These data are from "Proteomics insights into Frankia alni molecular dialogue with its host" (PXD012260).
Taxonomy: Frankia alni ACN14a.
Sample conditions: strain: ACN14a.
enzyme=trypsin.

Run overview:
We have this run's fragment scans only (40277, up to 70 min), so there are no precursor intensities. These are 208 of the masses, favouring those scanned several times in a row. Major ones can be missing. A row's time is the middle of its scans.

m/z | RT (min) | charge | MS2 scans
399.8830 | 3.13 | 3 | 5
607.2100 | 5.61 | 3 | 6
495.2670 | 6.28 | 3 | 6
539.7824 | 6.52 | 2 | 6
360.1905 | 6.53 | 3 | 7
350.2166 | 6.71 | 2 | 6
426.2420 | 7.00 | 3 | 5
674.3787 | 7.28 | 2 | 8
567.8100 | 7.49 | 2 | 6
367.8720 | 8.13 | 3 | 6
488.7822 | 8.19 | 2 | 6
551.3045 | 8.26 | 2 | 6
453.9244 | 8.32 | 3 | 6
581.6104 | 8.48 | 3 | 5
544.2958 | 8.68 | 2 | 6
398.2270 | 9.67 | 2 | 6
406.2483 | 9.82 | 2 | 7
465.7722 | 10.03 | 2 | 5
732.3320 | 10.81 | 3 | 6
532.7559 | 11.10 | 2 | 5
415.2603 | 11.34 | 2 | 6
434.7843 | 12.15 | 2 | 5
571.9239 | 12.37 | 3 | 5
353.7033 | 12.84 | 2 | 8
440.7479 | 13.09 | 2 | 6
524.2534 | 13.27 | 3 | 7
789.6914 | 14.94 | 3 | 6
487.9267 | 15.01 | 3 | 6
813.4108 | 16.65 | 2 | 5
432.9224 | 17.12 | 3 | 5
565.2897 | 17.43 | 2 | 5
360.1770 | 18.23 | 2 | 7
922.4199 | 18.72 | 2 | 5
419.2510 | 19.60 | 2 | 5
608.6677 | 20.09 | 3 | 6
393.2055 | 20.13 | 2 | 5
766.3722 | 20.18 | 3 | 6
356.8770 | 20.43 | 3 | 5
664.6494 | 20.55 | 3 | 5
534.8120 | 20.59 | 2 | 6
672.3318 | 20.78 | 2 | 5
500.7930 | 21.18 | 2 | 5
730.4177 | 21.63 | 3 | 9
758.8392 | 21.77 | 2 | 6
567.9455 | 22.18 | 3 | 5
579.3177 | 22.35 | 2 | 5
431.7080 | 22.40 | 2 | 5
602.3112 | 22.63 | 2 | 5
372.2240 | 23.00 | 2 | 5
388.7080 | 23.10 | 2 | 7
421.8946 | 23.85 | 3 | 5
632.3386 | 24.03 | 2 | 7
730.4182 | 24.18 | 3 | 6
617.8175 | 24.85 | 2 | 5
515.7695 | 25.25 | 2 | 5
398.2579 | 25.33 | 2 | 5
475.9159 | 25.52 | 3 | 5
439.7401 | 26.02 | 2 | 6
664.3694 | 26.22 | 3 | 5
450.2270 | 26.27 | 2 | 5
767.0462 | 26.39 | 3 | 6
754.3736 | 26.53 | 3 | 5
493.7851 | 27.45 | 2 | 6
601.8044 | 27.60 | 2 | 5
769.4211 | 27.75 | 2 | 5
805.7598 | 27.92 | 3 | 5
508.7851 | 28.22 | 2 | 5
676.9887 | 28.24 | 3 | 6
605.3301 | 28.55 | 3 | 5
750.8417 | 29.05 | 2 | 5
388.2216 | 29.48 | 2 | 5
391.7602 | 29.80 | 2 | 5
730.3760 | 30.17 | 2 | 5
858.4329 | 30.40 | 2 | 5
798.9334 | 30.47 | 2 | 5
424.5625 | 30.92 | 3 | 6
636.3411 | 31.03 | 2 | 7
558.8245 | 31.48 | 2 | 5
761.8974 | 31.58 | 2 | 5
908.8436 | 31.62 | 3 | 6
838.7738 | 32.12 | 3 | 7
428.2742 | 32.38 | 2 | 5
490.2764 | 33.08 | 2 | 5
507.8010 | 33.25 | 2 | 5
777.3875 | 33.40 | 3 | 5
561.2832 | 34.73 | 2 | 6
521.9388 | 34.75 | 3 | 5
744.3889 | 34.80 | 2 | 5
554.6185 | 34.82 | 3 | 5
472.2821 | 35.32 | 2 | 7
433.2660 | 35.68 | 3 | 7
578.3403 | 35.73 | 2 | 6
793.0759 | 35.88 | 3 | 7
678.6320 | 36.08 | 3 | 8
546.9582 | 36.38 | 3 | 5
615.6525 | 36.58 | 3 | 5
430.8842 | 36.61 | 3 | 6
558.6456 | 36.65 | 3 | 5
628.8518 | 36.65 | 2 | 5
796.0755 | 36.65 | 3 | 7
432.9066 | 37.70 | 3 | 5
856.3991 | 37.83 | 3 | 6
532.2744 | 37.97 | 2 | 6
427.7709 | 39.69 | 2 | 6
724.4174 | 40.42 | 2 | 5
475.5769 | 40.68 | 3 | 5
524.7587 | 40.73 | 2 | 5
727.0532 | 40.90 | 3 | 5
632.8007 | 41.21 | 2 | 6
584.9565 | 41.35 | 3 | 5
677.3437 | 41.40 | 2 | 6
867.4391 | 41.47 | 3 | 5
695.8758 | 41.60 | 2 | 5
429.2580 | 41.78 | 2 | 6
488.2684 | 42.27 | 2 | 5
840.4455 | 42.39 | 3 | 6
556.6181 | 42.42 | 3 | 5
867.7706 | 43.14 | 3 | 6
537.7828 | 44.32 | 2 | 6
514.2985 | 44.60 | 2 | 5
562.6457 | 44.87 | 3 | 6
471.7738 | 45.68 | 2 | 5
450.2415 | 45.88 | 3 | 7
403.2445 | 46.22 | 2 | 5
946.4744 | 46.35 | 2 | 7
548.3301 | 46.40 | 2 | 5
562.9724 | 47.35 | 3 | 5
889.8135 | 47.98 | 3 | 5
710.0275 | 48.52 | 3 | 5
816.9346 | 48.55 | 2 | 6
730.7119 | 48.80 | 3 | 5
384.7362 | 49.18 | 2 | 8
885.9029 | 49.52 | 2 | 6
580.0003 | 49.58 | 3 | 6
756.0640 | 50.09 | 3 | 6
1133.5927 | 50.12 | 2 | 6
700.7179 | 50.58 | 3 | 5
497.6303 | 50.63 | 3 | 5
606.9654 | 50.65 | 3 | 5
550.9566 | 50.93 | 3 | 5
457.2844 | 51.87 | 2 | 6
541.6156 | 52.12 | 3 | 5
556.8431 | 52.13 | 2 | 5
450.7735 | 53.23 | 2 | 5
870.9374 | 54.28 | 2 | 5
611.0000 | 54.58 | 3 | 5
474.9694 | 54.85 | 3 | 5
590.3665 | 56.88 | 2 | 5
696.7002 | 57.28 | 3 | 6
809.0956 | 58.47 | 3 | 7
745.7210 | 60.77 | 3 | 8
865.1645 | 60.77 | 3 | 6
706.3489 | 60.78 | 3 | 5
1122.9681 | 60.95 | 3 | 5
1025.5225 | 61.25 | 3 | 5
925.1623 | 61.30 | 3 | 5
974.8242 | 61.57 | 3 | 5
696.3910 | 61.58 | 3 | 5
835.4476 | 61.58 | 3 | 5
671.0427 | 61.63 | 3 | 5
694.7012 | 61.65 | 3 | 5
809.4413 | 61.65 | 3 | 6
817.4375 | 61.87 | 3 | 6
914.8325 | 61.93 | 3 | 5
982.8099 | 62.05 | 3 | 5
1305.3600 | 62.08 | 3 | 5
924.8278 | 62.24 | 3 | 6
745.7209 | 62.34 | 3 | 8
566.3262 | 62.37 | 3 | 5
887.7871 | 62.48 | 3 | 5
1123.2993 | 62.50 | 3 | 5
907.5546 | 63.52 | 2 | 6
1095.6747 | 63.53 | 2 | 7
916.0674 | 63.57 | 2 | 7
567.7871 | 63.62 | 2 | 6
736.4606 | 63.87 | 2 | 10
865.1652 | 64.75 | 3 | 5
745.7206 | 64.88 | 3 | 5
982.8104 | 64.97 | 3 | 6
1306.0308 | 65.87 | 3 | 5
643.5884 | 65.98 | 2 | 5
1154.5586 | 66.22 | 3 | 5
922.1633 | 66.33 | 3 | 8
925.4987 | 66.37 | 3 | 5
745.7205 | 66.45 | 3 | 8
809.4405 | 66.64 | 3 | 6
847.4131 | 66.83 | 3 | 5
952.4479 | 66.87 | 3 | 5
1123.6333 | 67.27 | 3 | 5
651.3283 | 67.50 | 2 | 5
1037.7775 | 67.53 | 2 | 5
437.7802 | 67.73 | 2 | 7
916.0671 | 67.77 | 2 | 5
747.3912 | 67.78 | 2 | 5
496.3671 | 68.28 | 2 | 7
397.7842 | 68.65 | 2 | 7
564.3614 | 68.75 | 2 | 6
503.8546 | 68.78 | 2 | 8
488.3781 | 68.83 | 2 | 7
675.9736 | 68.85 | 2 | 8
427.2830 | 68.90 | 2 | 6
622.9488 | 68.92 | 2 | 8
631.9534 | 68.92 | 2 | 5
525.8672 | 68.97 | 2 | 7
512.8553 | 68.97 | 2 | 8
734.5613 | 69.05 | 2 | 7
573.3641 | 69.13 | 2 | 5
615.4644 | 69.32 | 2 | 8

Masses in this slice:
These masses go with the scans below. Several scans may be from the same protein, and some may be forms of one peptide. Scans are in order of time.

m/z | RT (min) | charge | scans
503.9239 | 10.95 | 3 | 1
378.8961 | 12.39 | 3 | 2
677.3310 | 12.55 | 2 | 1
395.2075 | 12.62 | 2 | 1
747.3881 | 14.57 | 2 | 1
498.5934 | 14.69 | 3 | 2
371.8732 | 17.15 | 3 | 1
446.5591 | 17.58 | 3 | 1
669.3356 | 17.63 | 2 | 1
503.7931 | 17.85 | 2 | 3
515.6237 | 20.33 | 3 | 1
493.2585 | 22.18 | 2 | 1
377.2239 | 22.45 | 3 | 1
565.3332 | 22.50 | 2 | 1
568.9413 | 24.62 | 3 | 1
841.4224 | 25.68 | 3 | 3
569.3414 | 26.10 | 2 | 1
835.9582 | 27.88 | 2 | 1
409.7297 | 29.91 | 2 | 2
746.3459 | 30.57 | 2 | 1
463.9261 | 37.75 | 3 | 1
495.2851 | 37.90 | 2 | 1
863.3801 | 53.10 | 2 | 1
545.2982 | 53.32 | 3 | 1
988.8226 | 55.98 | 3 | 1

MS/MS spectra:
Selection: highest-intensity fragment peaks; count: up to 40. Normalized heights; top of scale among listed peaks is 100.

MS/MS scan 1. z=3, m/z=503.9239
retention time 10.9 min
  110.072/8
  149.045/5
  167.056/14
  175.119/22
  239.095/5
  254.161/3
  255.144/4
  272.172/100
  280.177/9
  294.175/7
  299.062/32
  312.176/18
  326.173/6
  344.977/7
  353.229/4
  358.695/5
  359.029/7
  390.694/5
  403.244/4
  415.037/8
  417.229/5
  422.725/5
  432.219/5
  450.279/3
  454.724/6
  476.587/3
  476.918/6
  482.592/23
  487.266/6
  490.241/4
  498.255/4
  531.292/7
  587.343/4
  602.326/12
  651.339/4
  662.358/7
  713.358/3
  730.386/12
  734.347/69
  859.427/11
Putative peptide: RLM(+15.99)PHEQAVQER
Certainty: very strong, 99%
Close rivals: none in contention
Matched peaks:
175.12	y1
432.22	y3
531.29	y4
602.33	y5
730.39	y6
859.43	y7
417.23	b3
651.34	b5
326.17	b5(2+)
390.69	b6(2+)
454.72	b7(2+)
490.24	b8(2+)
713.36	y6-17
353.23	b3-64
450.28	b4-64
587.34	b5-64
482.59	parent-64(3+)
498.26	parent-17(3+)
110.07	immonium H

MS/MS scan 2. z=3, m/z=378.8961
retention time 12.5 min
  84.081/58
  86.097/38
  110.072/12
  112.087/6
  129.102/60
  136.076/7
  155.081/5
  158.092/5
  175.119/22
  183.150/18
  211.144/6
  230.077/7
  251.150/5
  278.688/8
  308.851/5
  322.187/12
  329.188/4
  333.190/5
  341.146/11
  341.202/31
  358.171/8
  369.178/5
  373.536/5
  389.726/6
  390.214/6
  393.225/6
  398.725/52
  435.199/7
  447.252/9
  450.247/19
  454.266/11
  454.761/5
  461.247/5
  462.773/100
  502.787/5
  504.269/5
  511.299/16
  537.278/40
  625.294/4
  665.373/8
Putative peptide: LPPGVDRPRK
Certainty: strong, 90%
Close rivals: none in contention
Matched peaks:
278.69	y4(2+)
462.77	y8(2+)
308.85	y8(3+)
511.30	y9(2+)
341.20	y9(3+)
211.14	b2
129.10	y1-18
454.27	y8-17(2+)
502.79	y9-17(2+)
183.15	a2
369.18	int(PGVD)
84.08	immonium K-17
86.10	immonium L/I
112.09	immonium R-17
Probable second peptide in the scan: KNDLKSGAFR [z=3] - y1 175.12, y2 322.19, b3 358.17, y3 393.23, y4 450.25, y5 537.28, y6 665.37

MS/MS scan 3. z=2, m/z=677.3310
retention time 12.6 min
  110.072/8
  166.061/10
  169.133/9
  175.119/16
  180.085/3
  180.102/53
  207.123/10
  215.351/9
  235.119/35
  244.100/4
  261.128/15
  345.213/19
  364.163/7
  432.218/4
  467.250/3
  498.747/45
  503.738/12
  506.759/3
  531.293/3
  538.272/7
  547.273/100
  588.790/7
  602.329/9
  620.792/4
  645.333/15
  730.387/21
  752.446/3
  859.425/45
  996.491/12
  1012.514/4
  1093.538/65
Against scan 1, this peptide measures about 156.10 Da lighter. Recurring here: that scan's y1, y3, y4, y5, y6 and y7. Shifted by that mass: scan 1's b3 to 261.13 (b2 here).
Putative peptide: LM(+15.99)PHEQAVQER
Certainty: very strong, 99%
Close rivals: none in contention
Matched peaks:
175.12	y1
432.22	y3
531.29	y4
602.33	y5
730.39	y6
859.43	y7
996.49	y8
498.75	y8(2+)
1093.54	y9
547.27	y9(2+)
620.79	y10(2+)
261.13	b2
538.27	y9-18(2+)
588.79	y10-64(2+)
645.33	parent-64(2+)
207.12	int(PH-28)
235.12	int(PH)
364.16	int(PHE)
110.07	immonium H

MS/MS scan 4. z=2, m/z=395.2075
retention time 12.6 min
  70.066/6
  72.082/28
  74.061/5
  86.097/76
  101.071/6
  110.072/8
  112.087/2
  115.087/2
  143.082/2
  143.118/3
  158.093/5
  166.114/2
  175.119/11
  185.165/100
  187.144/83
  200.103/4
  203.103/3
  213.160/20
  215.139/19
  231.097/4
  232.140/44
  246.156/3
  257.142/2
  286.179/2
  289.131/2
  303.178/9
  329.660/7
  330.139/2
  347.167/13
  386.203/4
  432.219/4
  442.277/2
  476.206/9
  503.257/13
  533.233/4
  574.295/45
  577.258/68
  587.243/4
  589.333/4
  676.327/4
Putative peptide: LVTEDGR
Certainty: very strong, 99%
Close rivals: none in contention
Matched peaks:
175.12	y1
232.14	y2
347.17	y3
476.21	y4
577.26	y5
289.13	y5(2+)
676.33	y6
213.16	b2
158.09	y1-17
330.14	y3-17
329.66	y6-18(2+)
185.17	a2
386.20	parent-18(2+)
203.10	int(TE-28)
231.10	int(TE)
72.08	immonium V
74.06	immonium T
86.10	immonium L/I
112.09	immonium R-17
Probable second peptide in the scan: TLAAEGAR [z=2] - b2 215.14, y2 246.16, y3 303.18, y4 432.22, y5 503.26, y6 574.30

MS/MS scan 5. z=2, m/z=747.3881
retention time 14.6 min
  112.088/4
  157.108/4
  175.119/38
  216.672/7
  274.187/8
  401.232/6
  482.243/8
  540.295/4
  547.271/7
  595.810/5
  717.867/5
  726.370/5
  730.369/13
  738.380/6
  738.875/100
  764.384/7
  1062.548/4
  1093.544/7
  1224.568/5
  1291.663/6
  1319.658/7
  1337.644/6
Relative to scan 1, this peptide measures about 15.99 Da lighter. The peaks in common include scan 1's y1. Shifted by that mass, divided by the ion's charge: that scan's b3 to 401.23, b8(2+) to 482.24.
Putative peptide: RLMPHEQAVQER
Certainty: very strong, 99%
Close rivals: none in contention
Matched peaks:
175.12	y1
1093.54	y9
547.27	y9(2+)
1224.57	y10
1337.64	y11
401.23	b3
764.38	b6
482.24	b8(2+)
1062.55	b9
595.81	b10(2+)
1319.66	b11
157.11	y1-18
738.38	parent-18(2+)
738.88	parent-17(2+)
112.09	immonium R-17

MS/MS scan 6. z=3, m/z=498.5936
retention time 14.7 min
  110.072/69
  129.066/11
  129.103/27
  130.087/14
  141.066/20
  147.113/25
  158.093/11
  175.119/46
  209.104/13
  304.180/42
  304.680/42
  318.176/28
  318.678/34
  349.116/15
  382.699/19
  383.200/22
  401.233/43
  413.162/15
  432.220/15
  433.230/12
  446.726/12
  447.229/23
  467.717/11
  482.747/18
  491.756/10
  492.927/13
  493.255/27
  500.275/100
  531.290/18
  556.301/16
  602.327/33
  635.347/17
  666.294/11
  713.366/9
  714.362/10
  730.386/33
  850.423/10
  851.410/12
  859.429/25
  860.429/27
Relative to scan 1, this peptide measures about 15.99 Da lighter. Shared peaks include scan 1's y1, y3, y4, y5, y6 and y7. Shifted by that mass, divided by the ion's charge: scan 1's b3 to 401.23, b5 to 635.35, b5(2+) to 318.18, b6(2+) to 382.70, b7(2+) to 446.73.
Putative peptide: RLMPHEQAVQER
Certainty: very strong, 99%
Close rivals: none in contention
Matched peaks:
175.12	y1
432.22	y3
531.29	y4
602.33	y5
730.39	y6
859.43	y7
401.23	b3
635.35	b5
318.18	b5(2+)
382.70	b6(2+)
446.73	b7(2+)
158.09	y1-17
713.37	y6-17
110.07	immonium H
860.43	y7 isotope

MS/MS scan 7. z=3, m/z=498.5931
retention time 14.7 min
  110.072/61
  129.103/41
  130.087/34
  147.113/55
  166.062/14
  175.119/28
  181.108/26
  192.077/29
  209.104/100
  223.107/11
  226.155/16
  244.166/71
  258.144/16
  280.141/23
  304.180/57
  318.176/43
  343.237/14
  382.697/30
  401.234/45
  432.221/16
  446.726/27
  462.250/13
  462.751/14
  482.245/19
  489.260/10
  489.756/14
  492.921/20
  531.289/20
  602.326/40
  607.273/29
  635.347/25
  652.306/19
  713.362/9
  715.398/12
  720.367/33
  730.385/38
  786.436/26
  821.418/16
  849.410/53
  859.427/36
Same precursor as scan 6 and at about the same time. The peaks in common include that scan's b6(2+), b7(2+), y1, y3, y4, y5, y6 and y7.
Putative peptide: RLMPHEQAVQER
Certainty: very strong, 99%
Close rivals: none in contention
Matched peaks:
175.12	y1
432.22	y3
531.29	y4
602.33	y5
730.39	y6
859.43	y7
401.23	b3
635.35	b5
318.18	b5(2+)
382.70	b6(2+)
446.73	b7(2+)
482.25	b8(2+)
713.36	y6-17
492.92	parent-17(3+)
110.07	immonium H
Probable second peptide in the scan: AHASVADVPK [z=2] - y1 147.11, b2 209.10, y2 244.17, b3 280.14, y3 343.24, b7 652.31, y7 715.40, y8 786.44

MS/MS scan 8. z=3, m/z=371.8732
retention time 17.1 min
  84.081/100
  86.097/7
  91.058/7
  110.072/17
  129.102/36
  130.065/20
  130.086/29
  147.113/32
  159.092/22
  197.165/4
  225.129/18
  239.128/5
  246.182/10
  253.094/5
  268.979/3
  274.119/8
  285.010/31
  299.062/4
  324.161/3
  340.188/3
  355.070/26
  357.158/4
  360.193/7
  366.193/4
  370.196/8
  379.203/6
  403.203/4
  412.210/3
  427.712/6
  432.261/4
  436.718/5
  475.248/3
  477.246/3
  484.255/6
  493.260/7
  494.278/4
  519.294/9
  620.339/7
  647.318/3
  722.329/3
Putative peptide: KLDHTSWVK
Certainty: very strong, 99%
Close rivals: none in contention
Matched peaks:
147.11	y1
246.18	y2
432.26	y3
519.29	y4
620.34	y5
379.20	y6(2+)
436.72	y7(2+)
493.26	y8(2+)
494.28	b4
484.26	b8(2+)
129.10	y1-18
130.09	y1-17
370.20	y6-18(2+)
427.71	y7-18(2+)
340.19	b3-17
477.25	b4-17
239.13	b4-17(2+)
475.25	b8-18(2+)
253.09	int(DH)
274.12	int(SW)
84.08	immonium K-17
86.10	immonium L/I
110.07	immonium H
159.09	immonium W

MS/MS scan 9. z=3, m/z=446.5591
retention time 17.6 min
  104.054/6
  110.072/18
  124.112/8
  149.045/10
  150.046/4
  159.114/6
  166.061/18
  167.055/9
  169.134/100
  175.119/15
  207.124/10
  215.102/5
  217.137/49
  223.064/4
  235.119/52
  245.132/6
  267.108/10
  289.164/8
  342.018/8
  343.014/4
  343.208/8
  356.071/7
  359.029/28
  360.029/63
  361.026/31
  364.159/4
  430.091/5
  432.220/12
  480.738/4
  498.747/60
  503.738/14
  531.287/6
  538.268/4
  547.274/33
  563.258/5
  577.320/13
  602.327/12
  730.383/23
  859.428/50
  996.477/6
Against scan 3, this peptide measures about 15.99 Da lighter. Shared peaks include scan 3's y3, y4, y5, y6, y7, y8, y8(2+) and y9(2+). Shifted by that mass: that scan's b2 to 245.13.
Putative peptide: LMPHEQAVQER
Certainty: very strong, 99%
Close rivals: none in contention
Matched peaks:
175.12	y1
432.22	y3
531.29	y4
602.33	y5
730.38	y6
859.43	y7
996.48	y8
498.75	y8(2+)
547.27	y9(2+)
245.13	b2
538.27	y9-18(2+)
217.14	a2
207.12	int(PH-28)
235.12	int(PH)
267.11	int(HE)
364.16	int(PHE)
563.26	int(PHEQA)
104.05	immonium M
110.07	immonium H

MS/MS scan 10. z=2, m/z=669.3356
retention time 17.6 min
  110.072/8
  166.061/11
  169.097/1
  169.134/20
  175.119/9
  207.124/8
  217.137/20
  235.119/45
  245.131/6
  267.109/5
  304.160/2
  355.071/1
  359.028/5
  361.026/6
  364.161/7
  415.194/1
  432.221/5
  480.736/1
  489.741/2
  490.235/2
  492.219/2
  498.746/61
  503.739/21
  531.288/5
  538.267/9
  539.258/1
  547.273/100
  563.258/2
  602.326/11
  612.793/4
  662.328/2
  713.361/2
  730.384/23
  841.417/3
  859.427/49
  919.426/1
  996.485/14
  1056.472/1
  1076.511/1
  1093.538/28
The same neutral mass as scan 9, at another charge and at about the same time. The peaks in common include scan 9's y3, y4, y5, y6, y7, y8, y8(2+) and y9(2+).
Putative peptide: LMPHEQAVQER
Certainty: very strong, 99%
Close rivals: none in contention
Matched peaks:
175.12	y1
304.16	y2
432.22	y3
531.29	y4
602.33	y5
730.38	y6
859.43	y7
996.49	y8
498.75	y8(2+)
1093.54	y9
547.27	y9(2+)
612.79	y10(2+)
245.13	b2
415.19	y3-17
713.36	y6-17
841.42	y7-18
489.74	y8-18(2+)
490.24	y8-17(2+)
1076.51	y9-17
538.27	y9-18(2+)
217.14	a2
207.12	int(PH-28)
235.12	int(PH)
267.11	int(HE)
364.16	int(PHE)
492.22	int(PHEQ)
563.26	int(PHEQA)
662.33	int(PHEQAV)
110.07	immonium H

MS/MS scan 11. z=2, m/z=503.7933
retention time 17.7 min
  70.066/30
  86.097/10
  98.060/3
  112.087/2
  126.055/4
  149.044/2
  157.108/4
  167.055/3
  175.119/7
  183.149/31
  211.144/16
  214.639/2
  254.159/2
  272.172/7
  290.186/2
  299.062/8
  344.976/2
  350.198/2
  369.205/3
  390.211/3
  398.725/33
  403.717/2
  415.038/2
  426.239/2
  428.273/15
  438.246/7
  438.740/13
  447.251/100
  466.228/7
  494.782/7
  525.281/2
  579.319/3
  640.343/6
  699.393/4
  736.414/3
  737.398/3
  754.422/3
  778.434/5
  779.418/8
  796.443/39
Against scan 2, the neutral mass is about 128.09 Da lighter. The peaks in common include that scan's b2. Shifted by that mass, divided by the ion's charge: scan 2's y8(2+) to 398.73 (y7(2+) here), y9(2+) to 447.25 (y8(2+) here).
Putative peptide: LPPGVDRPR
Certainty: very strong, 99%
Close rivals: none in contention
Matched peaks:
175.12	y1
272.17	y2
428.27	y3
699.39	y6
350.20	y6(2+)
796.44	y7
398.73	y7(2+)
447.25	y8(2+)
211.14	b2
579.32	b6
157.11	y1-18
778.43	y7-18
779.42	y7-17
390.21	y7-17(2+)
438.25	y8-18(2+)
438.74	y8-17(2+)
290.19	b3-18
183.15	a2
466.23	int(PPGVD)
525.28	int(PGVDR)
70.07	immonium P
86.10	immonium L/I
112.09	immonium R-17

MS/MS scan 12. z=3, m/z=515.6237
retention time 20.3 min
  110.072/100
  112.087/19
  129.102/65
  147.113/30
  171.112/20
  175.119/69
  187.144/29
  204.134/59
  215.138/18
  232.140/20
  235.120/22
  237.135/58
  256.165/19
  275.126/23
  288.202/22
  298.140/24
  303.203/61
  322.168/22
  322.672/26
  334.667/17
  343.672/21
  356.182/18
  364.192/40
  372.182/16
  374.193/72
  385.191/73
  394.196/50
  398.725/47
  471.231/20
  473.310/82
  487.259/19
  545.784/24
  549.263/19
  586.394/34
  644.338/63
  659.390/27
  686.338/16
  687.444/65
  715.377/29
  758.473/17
Putative peptide: VHHPTNTATIGIVGK
Certainty: very strong, 99%
Close rivals: none in contention
Matched peaks:
147.11	y1
204.13	y2
303.20	y3
473.31	y5
586.39	y6
687.44	y7
758.47	y8
237.14	b2
374.19	b3
686.34	b6
343.67	b6(2+)
394.20	b7(2+)
129.10	y1-18
356.18	b3-18
334.67	b6-18(2+)
385.19	b7-18(2+)
471.23	b9-18(2+)
171.11	int(IG)
187.14	int(TI-28)
215.14	int(TI)
235.12	int(HP)
275.13	int(HH)
110.07	immonium H

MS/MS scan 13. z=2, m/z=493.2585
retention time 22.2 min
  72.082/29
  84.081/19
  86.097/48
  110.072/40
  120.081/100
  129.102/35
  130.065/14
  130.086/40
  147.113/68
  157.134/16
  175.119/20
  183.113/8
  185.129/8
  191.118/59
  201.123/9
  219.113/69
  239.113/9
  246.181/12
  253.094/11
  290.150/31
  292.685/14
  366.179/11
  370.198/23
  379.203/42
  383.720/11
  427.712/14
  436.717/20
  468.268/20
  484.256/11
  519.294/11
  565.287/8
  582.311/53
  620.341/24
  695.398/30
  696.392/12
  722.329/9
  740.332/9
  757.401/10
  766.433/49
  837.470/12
Compared with scan 8, this peptide measures about 128.10 Da lighter. Shared peaks include that scan's y1, y2, y4, y5, y6(2+) and y7(2+). Moved by the same mass: scan 8's b4 to 366.18 (b3 here).
Putative peptide: LDHTSWVK
Certainty: very strong, 99%
Close rivals: none in contention
Matched peaks:
147.11	y1
246.18	y2
519.29	y4
620.34	y5
757.40	y6
379.20	y6(2+)
436.72	y7(2+)
366.18	b3
740.33	b6
129.10	y1-18
130.09	y1-17
370.20	y6-18(2+)
427.71	y7-18(2+)
722.33	b6-18
201.12	a2
484.26	parent-18(2+)
239.11	int(HT)
253.09	int(DH)
72.08	immonium V
84.08	immonium K-17
86.10	immonium L/I
110.07	immonium H

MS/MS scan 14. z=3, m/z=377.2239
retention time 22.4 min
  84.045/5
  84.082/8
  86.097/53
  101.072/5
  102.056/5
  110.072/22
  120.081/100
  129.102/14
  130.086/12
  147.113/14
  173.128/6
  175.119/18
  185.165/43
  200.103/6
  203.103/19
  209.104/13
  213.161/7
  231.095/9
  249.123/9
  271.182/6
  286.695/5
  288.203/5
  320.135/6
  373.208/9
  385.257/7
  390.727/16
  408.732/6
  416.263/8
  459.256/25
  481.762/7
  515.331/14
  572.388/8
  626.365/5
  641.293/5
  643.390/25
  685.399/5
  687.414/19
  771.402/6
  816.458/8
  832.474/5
Compared with scan 4, the neutral mass is about 340.25 Da heavier. Shared peaks include scan 4's b2. Moved by the same mass, divided by the ion's charge: scan 4's y2 to 572.39 (y5 here), y3 to 687.41 (y6 here), y4 to 816.46 (y7 here), y5(2+) to 459.26 (y8(2+) here).
Putative peptide: LVTEDGRLVK
Certainty: very strong, 99%
Close rivals: none in contention
Matched peaks:
147.11	y1
572.39	y5
286.70	y5(2+)
687.41	y6
816.46	y7
408.73	y7(2+)
459.26	y8(2+)
213.16	b2
771.40	b7
129.10	y1-18
130.09	y1-17
185.17	a2
84.05	immonium E-18
84.08	immonium K-17
86.10	immonium L/I
102.06	immonium E

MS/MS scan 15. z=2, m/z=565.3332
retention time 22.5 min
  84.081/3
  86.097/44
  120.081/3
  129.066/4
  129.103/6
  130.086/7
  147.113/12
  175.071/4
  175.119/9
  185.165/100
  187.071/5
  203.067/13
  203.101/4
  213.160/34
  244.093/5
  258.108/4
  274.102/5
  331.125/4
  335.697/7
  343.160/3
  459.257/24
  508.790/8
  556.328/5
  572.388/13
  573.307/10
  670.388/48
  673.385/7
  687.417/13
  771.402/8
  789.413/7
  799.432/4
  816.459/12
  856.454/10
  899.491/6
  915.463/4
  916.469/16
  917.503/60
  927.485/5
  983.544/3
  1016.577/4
The same neutral mass as scan 14, in a different charge state and at about the same time. Recurring here: scan 14's b2, b7, y1, y5, y6, y7 and y8(2+).
Putative peptide: LVTEDGRLVK
Certainty: very strong, 99%
Close rivals: none in contention
Matched peaks:
147.11	y1
572.39	y5
687.42	y6
816.46	y7
917.50	y8
459.26	y8(2+)
1016.58	y9
508.79	y9(2+)
213.16	b2
771.40	b7
983.54	b9
129.10	y1-18
130.09	y1-17
670.39	y6-17
335.70	y6-17(2+)
799.43	y7-17
899.49	y8-18
185.17	a2
556.33	parent-18(2+)
84.08	immonium K-17
86.10	immonium L/I

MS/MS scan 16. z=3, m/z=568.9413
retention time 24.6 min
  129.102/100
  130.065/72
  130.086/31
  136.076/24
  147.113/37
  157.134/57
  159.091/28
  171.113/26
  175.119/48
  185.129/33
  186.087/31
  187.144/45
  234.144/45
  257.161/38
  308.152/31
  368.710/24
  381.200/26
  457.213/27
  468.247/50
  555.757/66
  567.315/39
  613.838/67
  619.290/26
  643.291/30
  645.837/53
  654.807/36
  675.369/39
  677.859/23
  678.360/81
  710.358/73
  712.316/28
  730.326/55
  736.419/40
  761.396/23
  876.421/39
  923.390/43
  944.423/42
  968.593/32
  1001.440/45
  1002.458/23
Putative peptide: GRENWSVDGHVAYSK
Certainty: very strong, 99%
Close rivals: none in contention
Matched peaks:
147.11	y1
234.14	y2
468.25	y4
567.32	y5
761.40	y7
381.20	y7(2+)
876.42	y8
457.21	b4
643.29	b5
730.33	b6
944.42	b8
1001.44	b9
619.29	b11(2+)
654.81	b12(2+)
129.10	y1-18
130.09	y1-17
712.32	b6-18
136.08	immonium Y
159.09	immonium W

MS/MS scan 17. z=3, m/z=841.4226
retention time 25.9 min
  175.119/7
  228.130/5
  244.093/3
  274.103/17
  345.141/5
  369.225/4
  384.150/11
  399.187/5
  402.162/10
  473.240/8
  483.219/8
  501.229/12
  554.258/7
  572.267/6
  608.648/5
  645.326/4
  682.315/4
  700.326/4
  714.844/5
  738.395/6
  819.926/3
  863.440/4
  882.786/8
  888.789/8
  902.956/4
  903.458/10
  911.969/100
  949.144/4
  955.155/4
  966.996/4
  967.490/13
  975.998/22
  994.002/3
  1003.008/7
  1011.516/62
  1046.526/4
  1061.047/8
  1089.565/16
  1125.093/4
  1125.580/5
Putative peptide: TGDAGVAQPSYGTHAGGGGGVTVRPPR
Certainty: strong, 90%
Close rivals: none in contention
Matched peaks:
175.12	y1
369.23	y3
738.40	y16(2+)
819.93	y17(2+)
863.44	y18(2+)
911.97	y19(2+)
976.00	y20(2+)
1011.52	y21(2+)
1061.05	y22(2+)
1089.57	y23(2+)
274.10	b3
345.14	b4
402.16	b5
501.23	b6
572.27	b7
700.33	b8
902.96	y19-18(2+)
903.46	y19-17(2+)
967.00	y20-18(2+)
967.49	y20-17(2+)
1003.01	y21-17(2+)
384.15	b5-18
483.22	b6-18
554.26	b7-18
682.32	b8-18
244.09	int(GDA)

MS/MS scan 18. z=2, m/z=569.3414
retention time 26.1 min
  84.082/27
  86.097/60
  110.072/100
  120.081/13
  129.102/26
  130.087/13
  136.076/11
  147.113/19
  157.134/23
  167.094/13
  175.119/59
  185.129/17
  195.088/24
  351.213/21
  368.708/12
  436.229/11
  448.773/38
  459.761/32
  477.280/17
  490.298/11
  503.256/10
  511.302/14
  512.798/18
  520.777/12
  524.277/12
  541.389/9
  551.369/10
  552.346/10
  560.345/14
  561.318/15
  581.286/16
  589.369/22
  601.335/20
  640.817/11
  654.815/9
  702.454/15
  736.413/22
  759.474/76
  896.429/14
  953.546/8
Putative peptide: LAGHGIVTTIR
Certainty: very strong, 99%
Close rivals: none in contention
Matched peaks:
175.12	y1
490.30	y4
589.37	y5
702.45	y6
759.47	y7
448.77	y8(2+)
953.55	y9
477.28	y9(2+)
512.80	y10(2+)
185.13	b2
436.23	b5
157.13	a2
560.35	parent-18(2+)
167.09	int(GH-28)
195.09	int(GH)
86.10	immonium L/I
110.07	immonium H

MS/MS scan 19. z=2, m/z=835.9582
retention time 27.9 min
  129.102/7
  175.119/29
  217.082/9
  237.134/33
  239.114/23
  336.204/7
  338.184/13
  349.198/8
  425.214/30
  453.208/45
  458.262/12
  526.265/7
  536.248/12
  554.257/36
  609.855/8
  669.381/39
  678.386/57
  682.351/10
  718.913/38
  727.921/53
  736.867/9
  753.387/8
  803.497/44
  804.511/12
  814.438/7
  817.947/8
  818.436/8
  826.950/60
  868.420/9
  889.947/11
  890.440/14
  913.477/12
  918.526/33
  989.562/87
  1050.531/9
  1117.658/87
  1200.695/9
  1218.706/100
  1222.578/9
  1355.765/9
Putative peptide: TDVHTKADSTTLLIR
Certainty: very strong, 99%
Close rivals: none in contention
Matched peaks:
175.12	y1
803.50	y7
918.53	y8
989.56	y9
1117.66	y10
1218.71	y11
609.86	y11(2+)
1355.77	y12
678.39	y12(2+)
727.92	y13(2+)
217.08	b2
453.21	b4
554.26	b5
682.35	b6
753.39	b7
868.42	b8
1200.70	y11-18
669.38	y12-18(2+)
718.91	y13-18(2+)
536.25	b5-18
425.21	a4
526.27	a5
826.95	parent-18(2+)
237.13	int(VH)
239.11	int(HT)
338.18	int(VHT)

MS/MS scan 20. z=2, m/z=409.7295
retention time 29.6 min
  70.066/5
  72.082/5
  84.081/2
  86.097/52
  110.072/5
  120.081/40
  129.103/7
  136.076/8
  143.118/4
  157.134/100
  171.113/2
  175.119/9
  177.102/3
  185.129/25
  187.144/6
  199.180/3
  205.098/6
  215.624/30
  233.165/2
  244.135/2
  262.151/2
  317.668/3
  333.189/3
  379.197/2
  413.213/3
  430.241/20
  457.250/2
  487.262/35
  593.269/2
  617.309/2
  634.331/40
Putative peptide: AIFGPASR
Certainty: very strong, 99%
Close rivals: none in contention
Matched peaks:
175.12	y1
262.15	y2
333.19	y3
430.24	y4
215.62	y4(2+)
487.26	y5
244.14	y5(2+)
634.33	y6
317.67	y6(2+)
185.13	b2
413.21	y4-17
617.31	y6-17
157.13	a2
177.10	int(FG-28)
205.10	int(FG)
70.07	immonium P
86.10	immonium L/I
120.08	immonium F

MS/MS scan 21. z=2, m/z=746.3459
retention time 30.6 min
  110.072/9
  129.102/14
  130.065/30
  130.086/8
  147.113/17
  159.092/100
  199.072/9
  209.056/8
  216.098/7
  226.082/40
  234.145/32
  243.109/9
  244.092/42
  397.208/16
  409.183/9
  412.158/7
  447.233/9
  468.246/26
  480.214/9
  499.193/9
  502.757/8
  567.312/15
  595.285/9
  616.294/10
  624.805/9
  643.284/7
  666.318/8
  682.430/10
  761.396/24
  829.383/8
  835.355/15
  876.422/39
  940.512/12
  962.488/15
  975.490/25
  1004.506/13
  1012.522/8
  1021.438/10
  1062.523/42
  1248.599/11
Compared with scan 16, this peptide measures about 213.12 Da lighter. Shared peaks include that scan's y1, y2, y4, y5, y7 and y8. Shifted by that mass: scan 16's b4 to 244.09 (b2 here).
Putative peptide: ENWSVDGHVAYSK
Certainty: very strong, 99%
Close rivals: none in contention
Matched peaks:
147.11	y1
234.15	y2
397.21	y3
468.25	y4
567.31	y5
761.40	y7
876.42	y8
975.49	y9
1062.52	y10
1248.60	y11
624.81	y11(2+)
244.09	b2
129.10	y1-18
130.09	y1-17
616.29	y11-17(2+)
226.08	b2-18
412.16	b3-18
499.19	b4-18
216.10	a2
409.18	int(VDGH)
110.07	immonium H
159.09	immonium W

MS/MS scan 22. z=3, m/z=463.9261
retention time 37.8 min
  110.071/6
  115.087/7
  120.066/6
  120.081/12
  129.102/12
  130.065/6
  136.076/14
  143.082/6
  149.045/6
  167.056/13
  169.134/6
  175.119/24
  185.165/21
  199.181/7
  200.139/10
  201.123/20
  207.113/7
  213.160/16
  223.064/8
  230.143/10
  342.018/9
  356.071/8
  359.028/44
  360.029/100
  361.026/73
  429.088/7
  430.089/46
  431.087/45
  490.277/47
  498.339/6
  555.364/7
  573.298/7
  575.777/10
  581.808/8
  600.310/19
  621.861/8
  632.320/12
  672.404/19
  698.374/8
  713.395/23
Putative peptide: RIYGPMSLRPVT
Certainty: strong, 90%
Close rivals: none in contention
Matched peaks:
120.07	y1
672.40	y6
490.28	b4
201.12	y2-18
136.08	immonium Y

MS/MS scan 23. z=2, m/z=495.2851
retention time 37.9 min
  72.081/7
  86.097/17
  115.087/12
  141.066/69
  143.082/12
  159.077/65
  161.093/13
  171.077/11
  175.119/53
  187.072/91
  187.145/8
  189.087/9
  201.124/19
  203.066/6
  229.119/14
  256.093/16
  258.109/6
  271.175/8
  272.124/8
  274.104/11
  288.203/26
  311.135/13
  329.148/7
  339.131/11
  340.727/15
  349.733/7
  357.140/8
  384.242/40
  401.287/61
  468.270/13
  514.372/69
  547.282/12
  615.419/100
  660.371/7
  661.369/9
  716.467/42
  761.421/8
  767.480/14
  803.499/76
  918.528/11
Compared with scan 19, this peptide measures about 681.35 Da lighter. Shared peaks include scan 19's y1, y7 and y8. Shifted by that mass: that scan's b8 to 187.07 (b2 here).
Putative peptide: ADSTTLLIR
Certainty: very strong, 99%
Close rivals: none in contention
Matched peaks:
175.12	y1
288.20	y2
401.29	y3
514.37	y4
615.42	y5
716.47	y6
803.50	y7
918.53	y8
187.07	b2
274.10	b3
271.18	y2-17
349.73	y6-18(2+)
256.09	b3-18
357.14	b4-18
159.08	a2
161.09	int(ST-28)
171.08	int(ST-18)
189.09	int(ST)
203.07	int(DS)
86.10	immonium L/I

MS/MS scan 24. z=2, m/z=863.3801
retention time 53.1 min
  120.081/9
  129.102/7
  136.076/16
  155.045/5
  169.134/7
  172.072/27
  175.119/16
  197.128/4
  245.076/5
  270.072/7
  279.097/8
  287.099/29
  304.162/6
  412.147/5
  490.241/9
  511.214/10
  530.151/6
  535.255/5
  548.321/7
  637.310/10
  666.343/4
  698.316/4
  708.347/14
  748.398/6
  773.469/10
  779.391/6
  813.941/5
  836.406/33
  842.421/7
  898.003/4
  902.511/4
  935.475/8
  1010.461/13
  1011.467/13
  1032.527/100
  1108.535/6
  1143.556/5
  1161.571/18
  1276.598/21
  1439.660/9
Putative peptide: NGDYDEPVGAAFWER
Certainty: very strong, 99%
Close rivals: none in contention
Matched peaks:
175.12	y1
304.16	y2
490.24	y3
637.31	y4
708.35	y5
779.39	y6
836.41	y7
935.48	y8
1032.53	y9
1161.57	y10
1276.60	y11
1439.66	y12
172.07	b2
287.10	b3
1143.56	y10-18
155.05	b2-17
270.07	b3-17
169.13	int(PV-28)
197.13	int(PV)
245.08	int(DE)
279.10	int(DY)
120.08	immonium F
136.08	immonium Y

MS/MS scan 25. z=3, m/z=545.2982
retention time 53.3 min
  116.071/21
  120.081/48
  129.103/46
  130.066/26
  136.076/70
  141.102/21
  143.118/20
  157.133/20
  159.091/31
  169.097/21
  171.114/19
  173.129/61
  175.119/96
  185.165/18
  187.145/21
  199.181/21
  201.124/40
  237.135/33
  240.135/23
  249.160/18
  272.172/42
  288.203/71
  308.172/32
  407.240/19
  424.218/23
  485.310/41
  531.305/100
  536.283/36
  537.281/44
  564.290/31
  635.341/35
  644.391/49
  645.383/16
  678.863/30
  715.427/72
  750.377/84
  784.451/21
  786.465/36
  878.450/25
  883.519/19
Putative peptide: VHAVEVDPAALGWLR as its M+1 isotope
Certainty: very strong, 99%
Close rivals: none in contention
Matched peaks:
175.12	y1
288.20	y2
531.31	y4
644.39	y5
715.43	y6
786.47	y7
883.52	y8
237.14	b2
308.17	b3
407.24	b4
536.28	b5
750.38	b7
424.22	b8(2+)
141.10	int(PA-28)
143.12	int(AV-28)
169.10	int(PA)
171.11	int(AV)
240.14	int(PAA)
159.09	immonium W

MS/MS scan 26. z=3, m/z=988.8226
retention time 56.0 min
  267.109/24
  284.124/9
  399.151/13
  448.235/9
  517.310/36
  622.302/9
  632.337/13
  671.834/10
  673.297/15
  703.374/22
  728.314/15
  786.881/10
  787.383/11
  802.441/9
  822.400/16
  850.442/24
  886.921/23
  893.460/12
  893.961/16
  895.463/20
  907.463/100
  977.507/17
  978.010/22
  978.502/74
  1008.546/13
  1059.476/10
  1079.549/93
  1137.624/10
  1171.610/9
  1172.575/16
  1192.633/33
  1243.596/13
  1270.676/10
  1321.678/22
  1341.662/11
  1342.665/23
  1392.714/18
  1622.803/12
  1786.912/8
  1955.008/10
Putative peptide: HEFTSAKEEIAVTEAEITAGFADTGLAR
Certainty: very strong, 99%
Close rivals: none in contention
Matched peaks:
517.31	y5
632.34	y6
703.37	y7
850.44	y8
907.46	y9
978.50	y10
1079.55	y11
1192.63	y12
1321.68	y13
1392.71	y14
1622.80	y16
267.11	b2
673.30	b6
1059.48	b9
1243.60	b11
622.30	b11(2+)
1342.67	b12
671.83	b12(2+)
786.88	b14(2+)
822.40	b15(2+)
886.92	b16(2+)
787.38	b14(2+) isotope

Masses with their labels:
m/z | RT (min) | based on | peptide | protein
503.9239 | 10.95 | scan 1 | RLM(+15.99)PHEQAVQER | qcrA
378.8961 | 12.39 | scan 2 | LPPGVDRPRK | qcrA
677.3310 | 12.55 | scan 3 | LM(+15.99)PHEQAVQER | qcrA
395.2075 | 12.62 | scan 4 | LVTEDGR | qcrA
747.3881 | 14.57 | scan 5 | RLMPHEQAVQER | qcrA
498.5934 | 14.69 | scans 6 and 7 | RLMPHEQAVQER | qcrA
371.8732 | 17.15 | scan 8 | KLDHTSWVK | qcrA
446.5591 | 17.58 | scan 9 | LMPHEQAVQER | qcrA
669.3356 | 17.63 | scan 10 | LMPHEQAVQER | qcrA
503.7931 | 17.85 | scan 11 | LPPGVDRPR | qcrA
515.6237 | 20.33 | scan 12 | VHHPTNTATIGIVGK | pyrG
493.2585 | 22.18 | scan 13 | LDHTSWVK | qcrA
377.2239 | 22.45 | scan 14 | LVTEDGRLVK | qcrA
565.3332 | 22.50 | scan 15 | LVTEDGRLVK | qcrA
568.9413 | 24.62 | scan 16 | GRENWSVDGHVAYSK | qcrA
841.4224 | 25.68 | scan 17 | TGDAGVAQPSYGTHAGGGGGVTVRPPR | qcrA
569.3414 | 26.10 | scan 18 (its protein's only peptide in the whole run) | LAGHGIVTTIR | ER-bound oxygenase mpaB/mpaB'/Rubber oxygenase catalytic domain-containing protein (Q0RIV5) (rests on one peptide)
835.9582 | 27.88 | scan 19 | TDVHTKADSTTLLIR | qcrA
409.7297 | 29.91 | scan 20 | AIFGPASR | qcrA
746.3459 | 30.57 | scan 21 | ENWSVDGHVAYSK | qcrA
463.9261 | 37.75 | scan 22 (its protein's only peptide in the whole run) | RIYGPMSLRPVT | Uncharacterized protein (Q0RFG8) (rests on one peptide)
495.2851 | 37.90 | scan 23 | ADSTTLLIR | qcrA
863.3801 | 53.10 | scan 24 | NGDYDEPVGAAFWER | qcrA
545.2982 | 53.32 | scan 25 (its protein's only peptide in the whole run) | VHAVEVDPAALGWLR as its M+1 isotope | prmC (rests on one peptide)
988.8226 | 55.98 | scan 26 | HEFTSAKEEIAVTEAEITAGFADTGLAR | qcrA

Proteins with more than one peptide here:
- Scans 1, 2, 3, 4, 5, 6, 7, 8, 9, 10, 11, 13, 14, 15, 16, 17, 19, 20, 21, 23, 24 and 26: 16 peptides of Cytochrome bc1 complex Rieske iron-sulfur subunit (qcrA, Q0RFJ3). These scans cover residues 80-106, 175-214, 248-256, 260-269, 300-339, 375-382 and 401-415 of its 416 residues.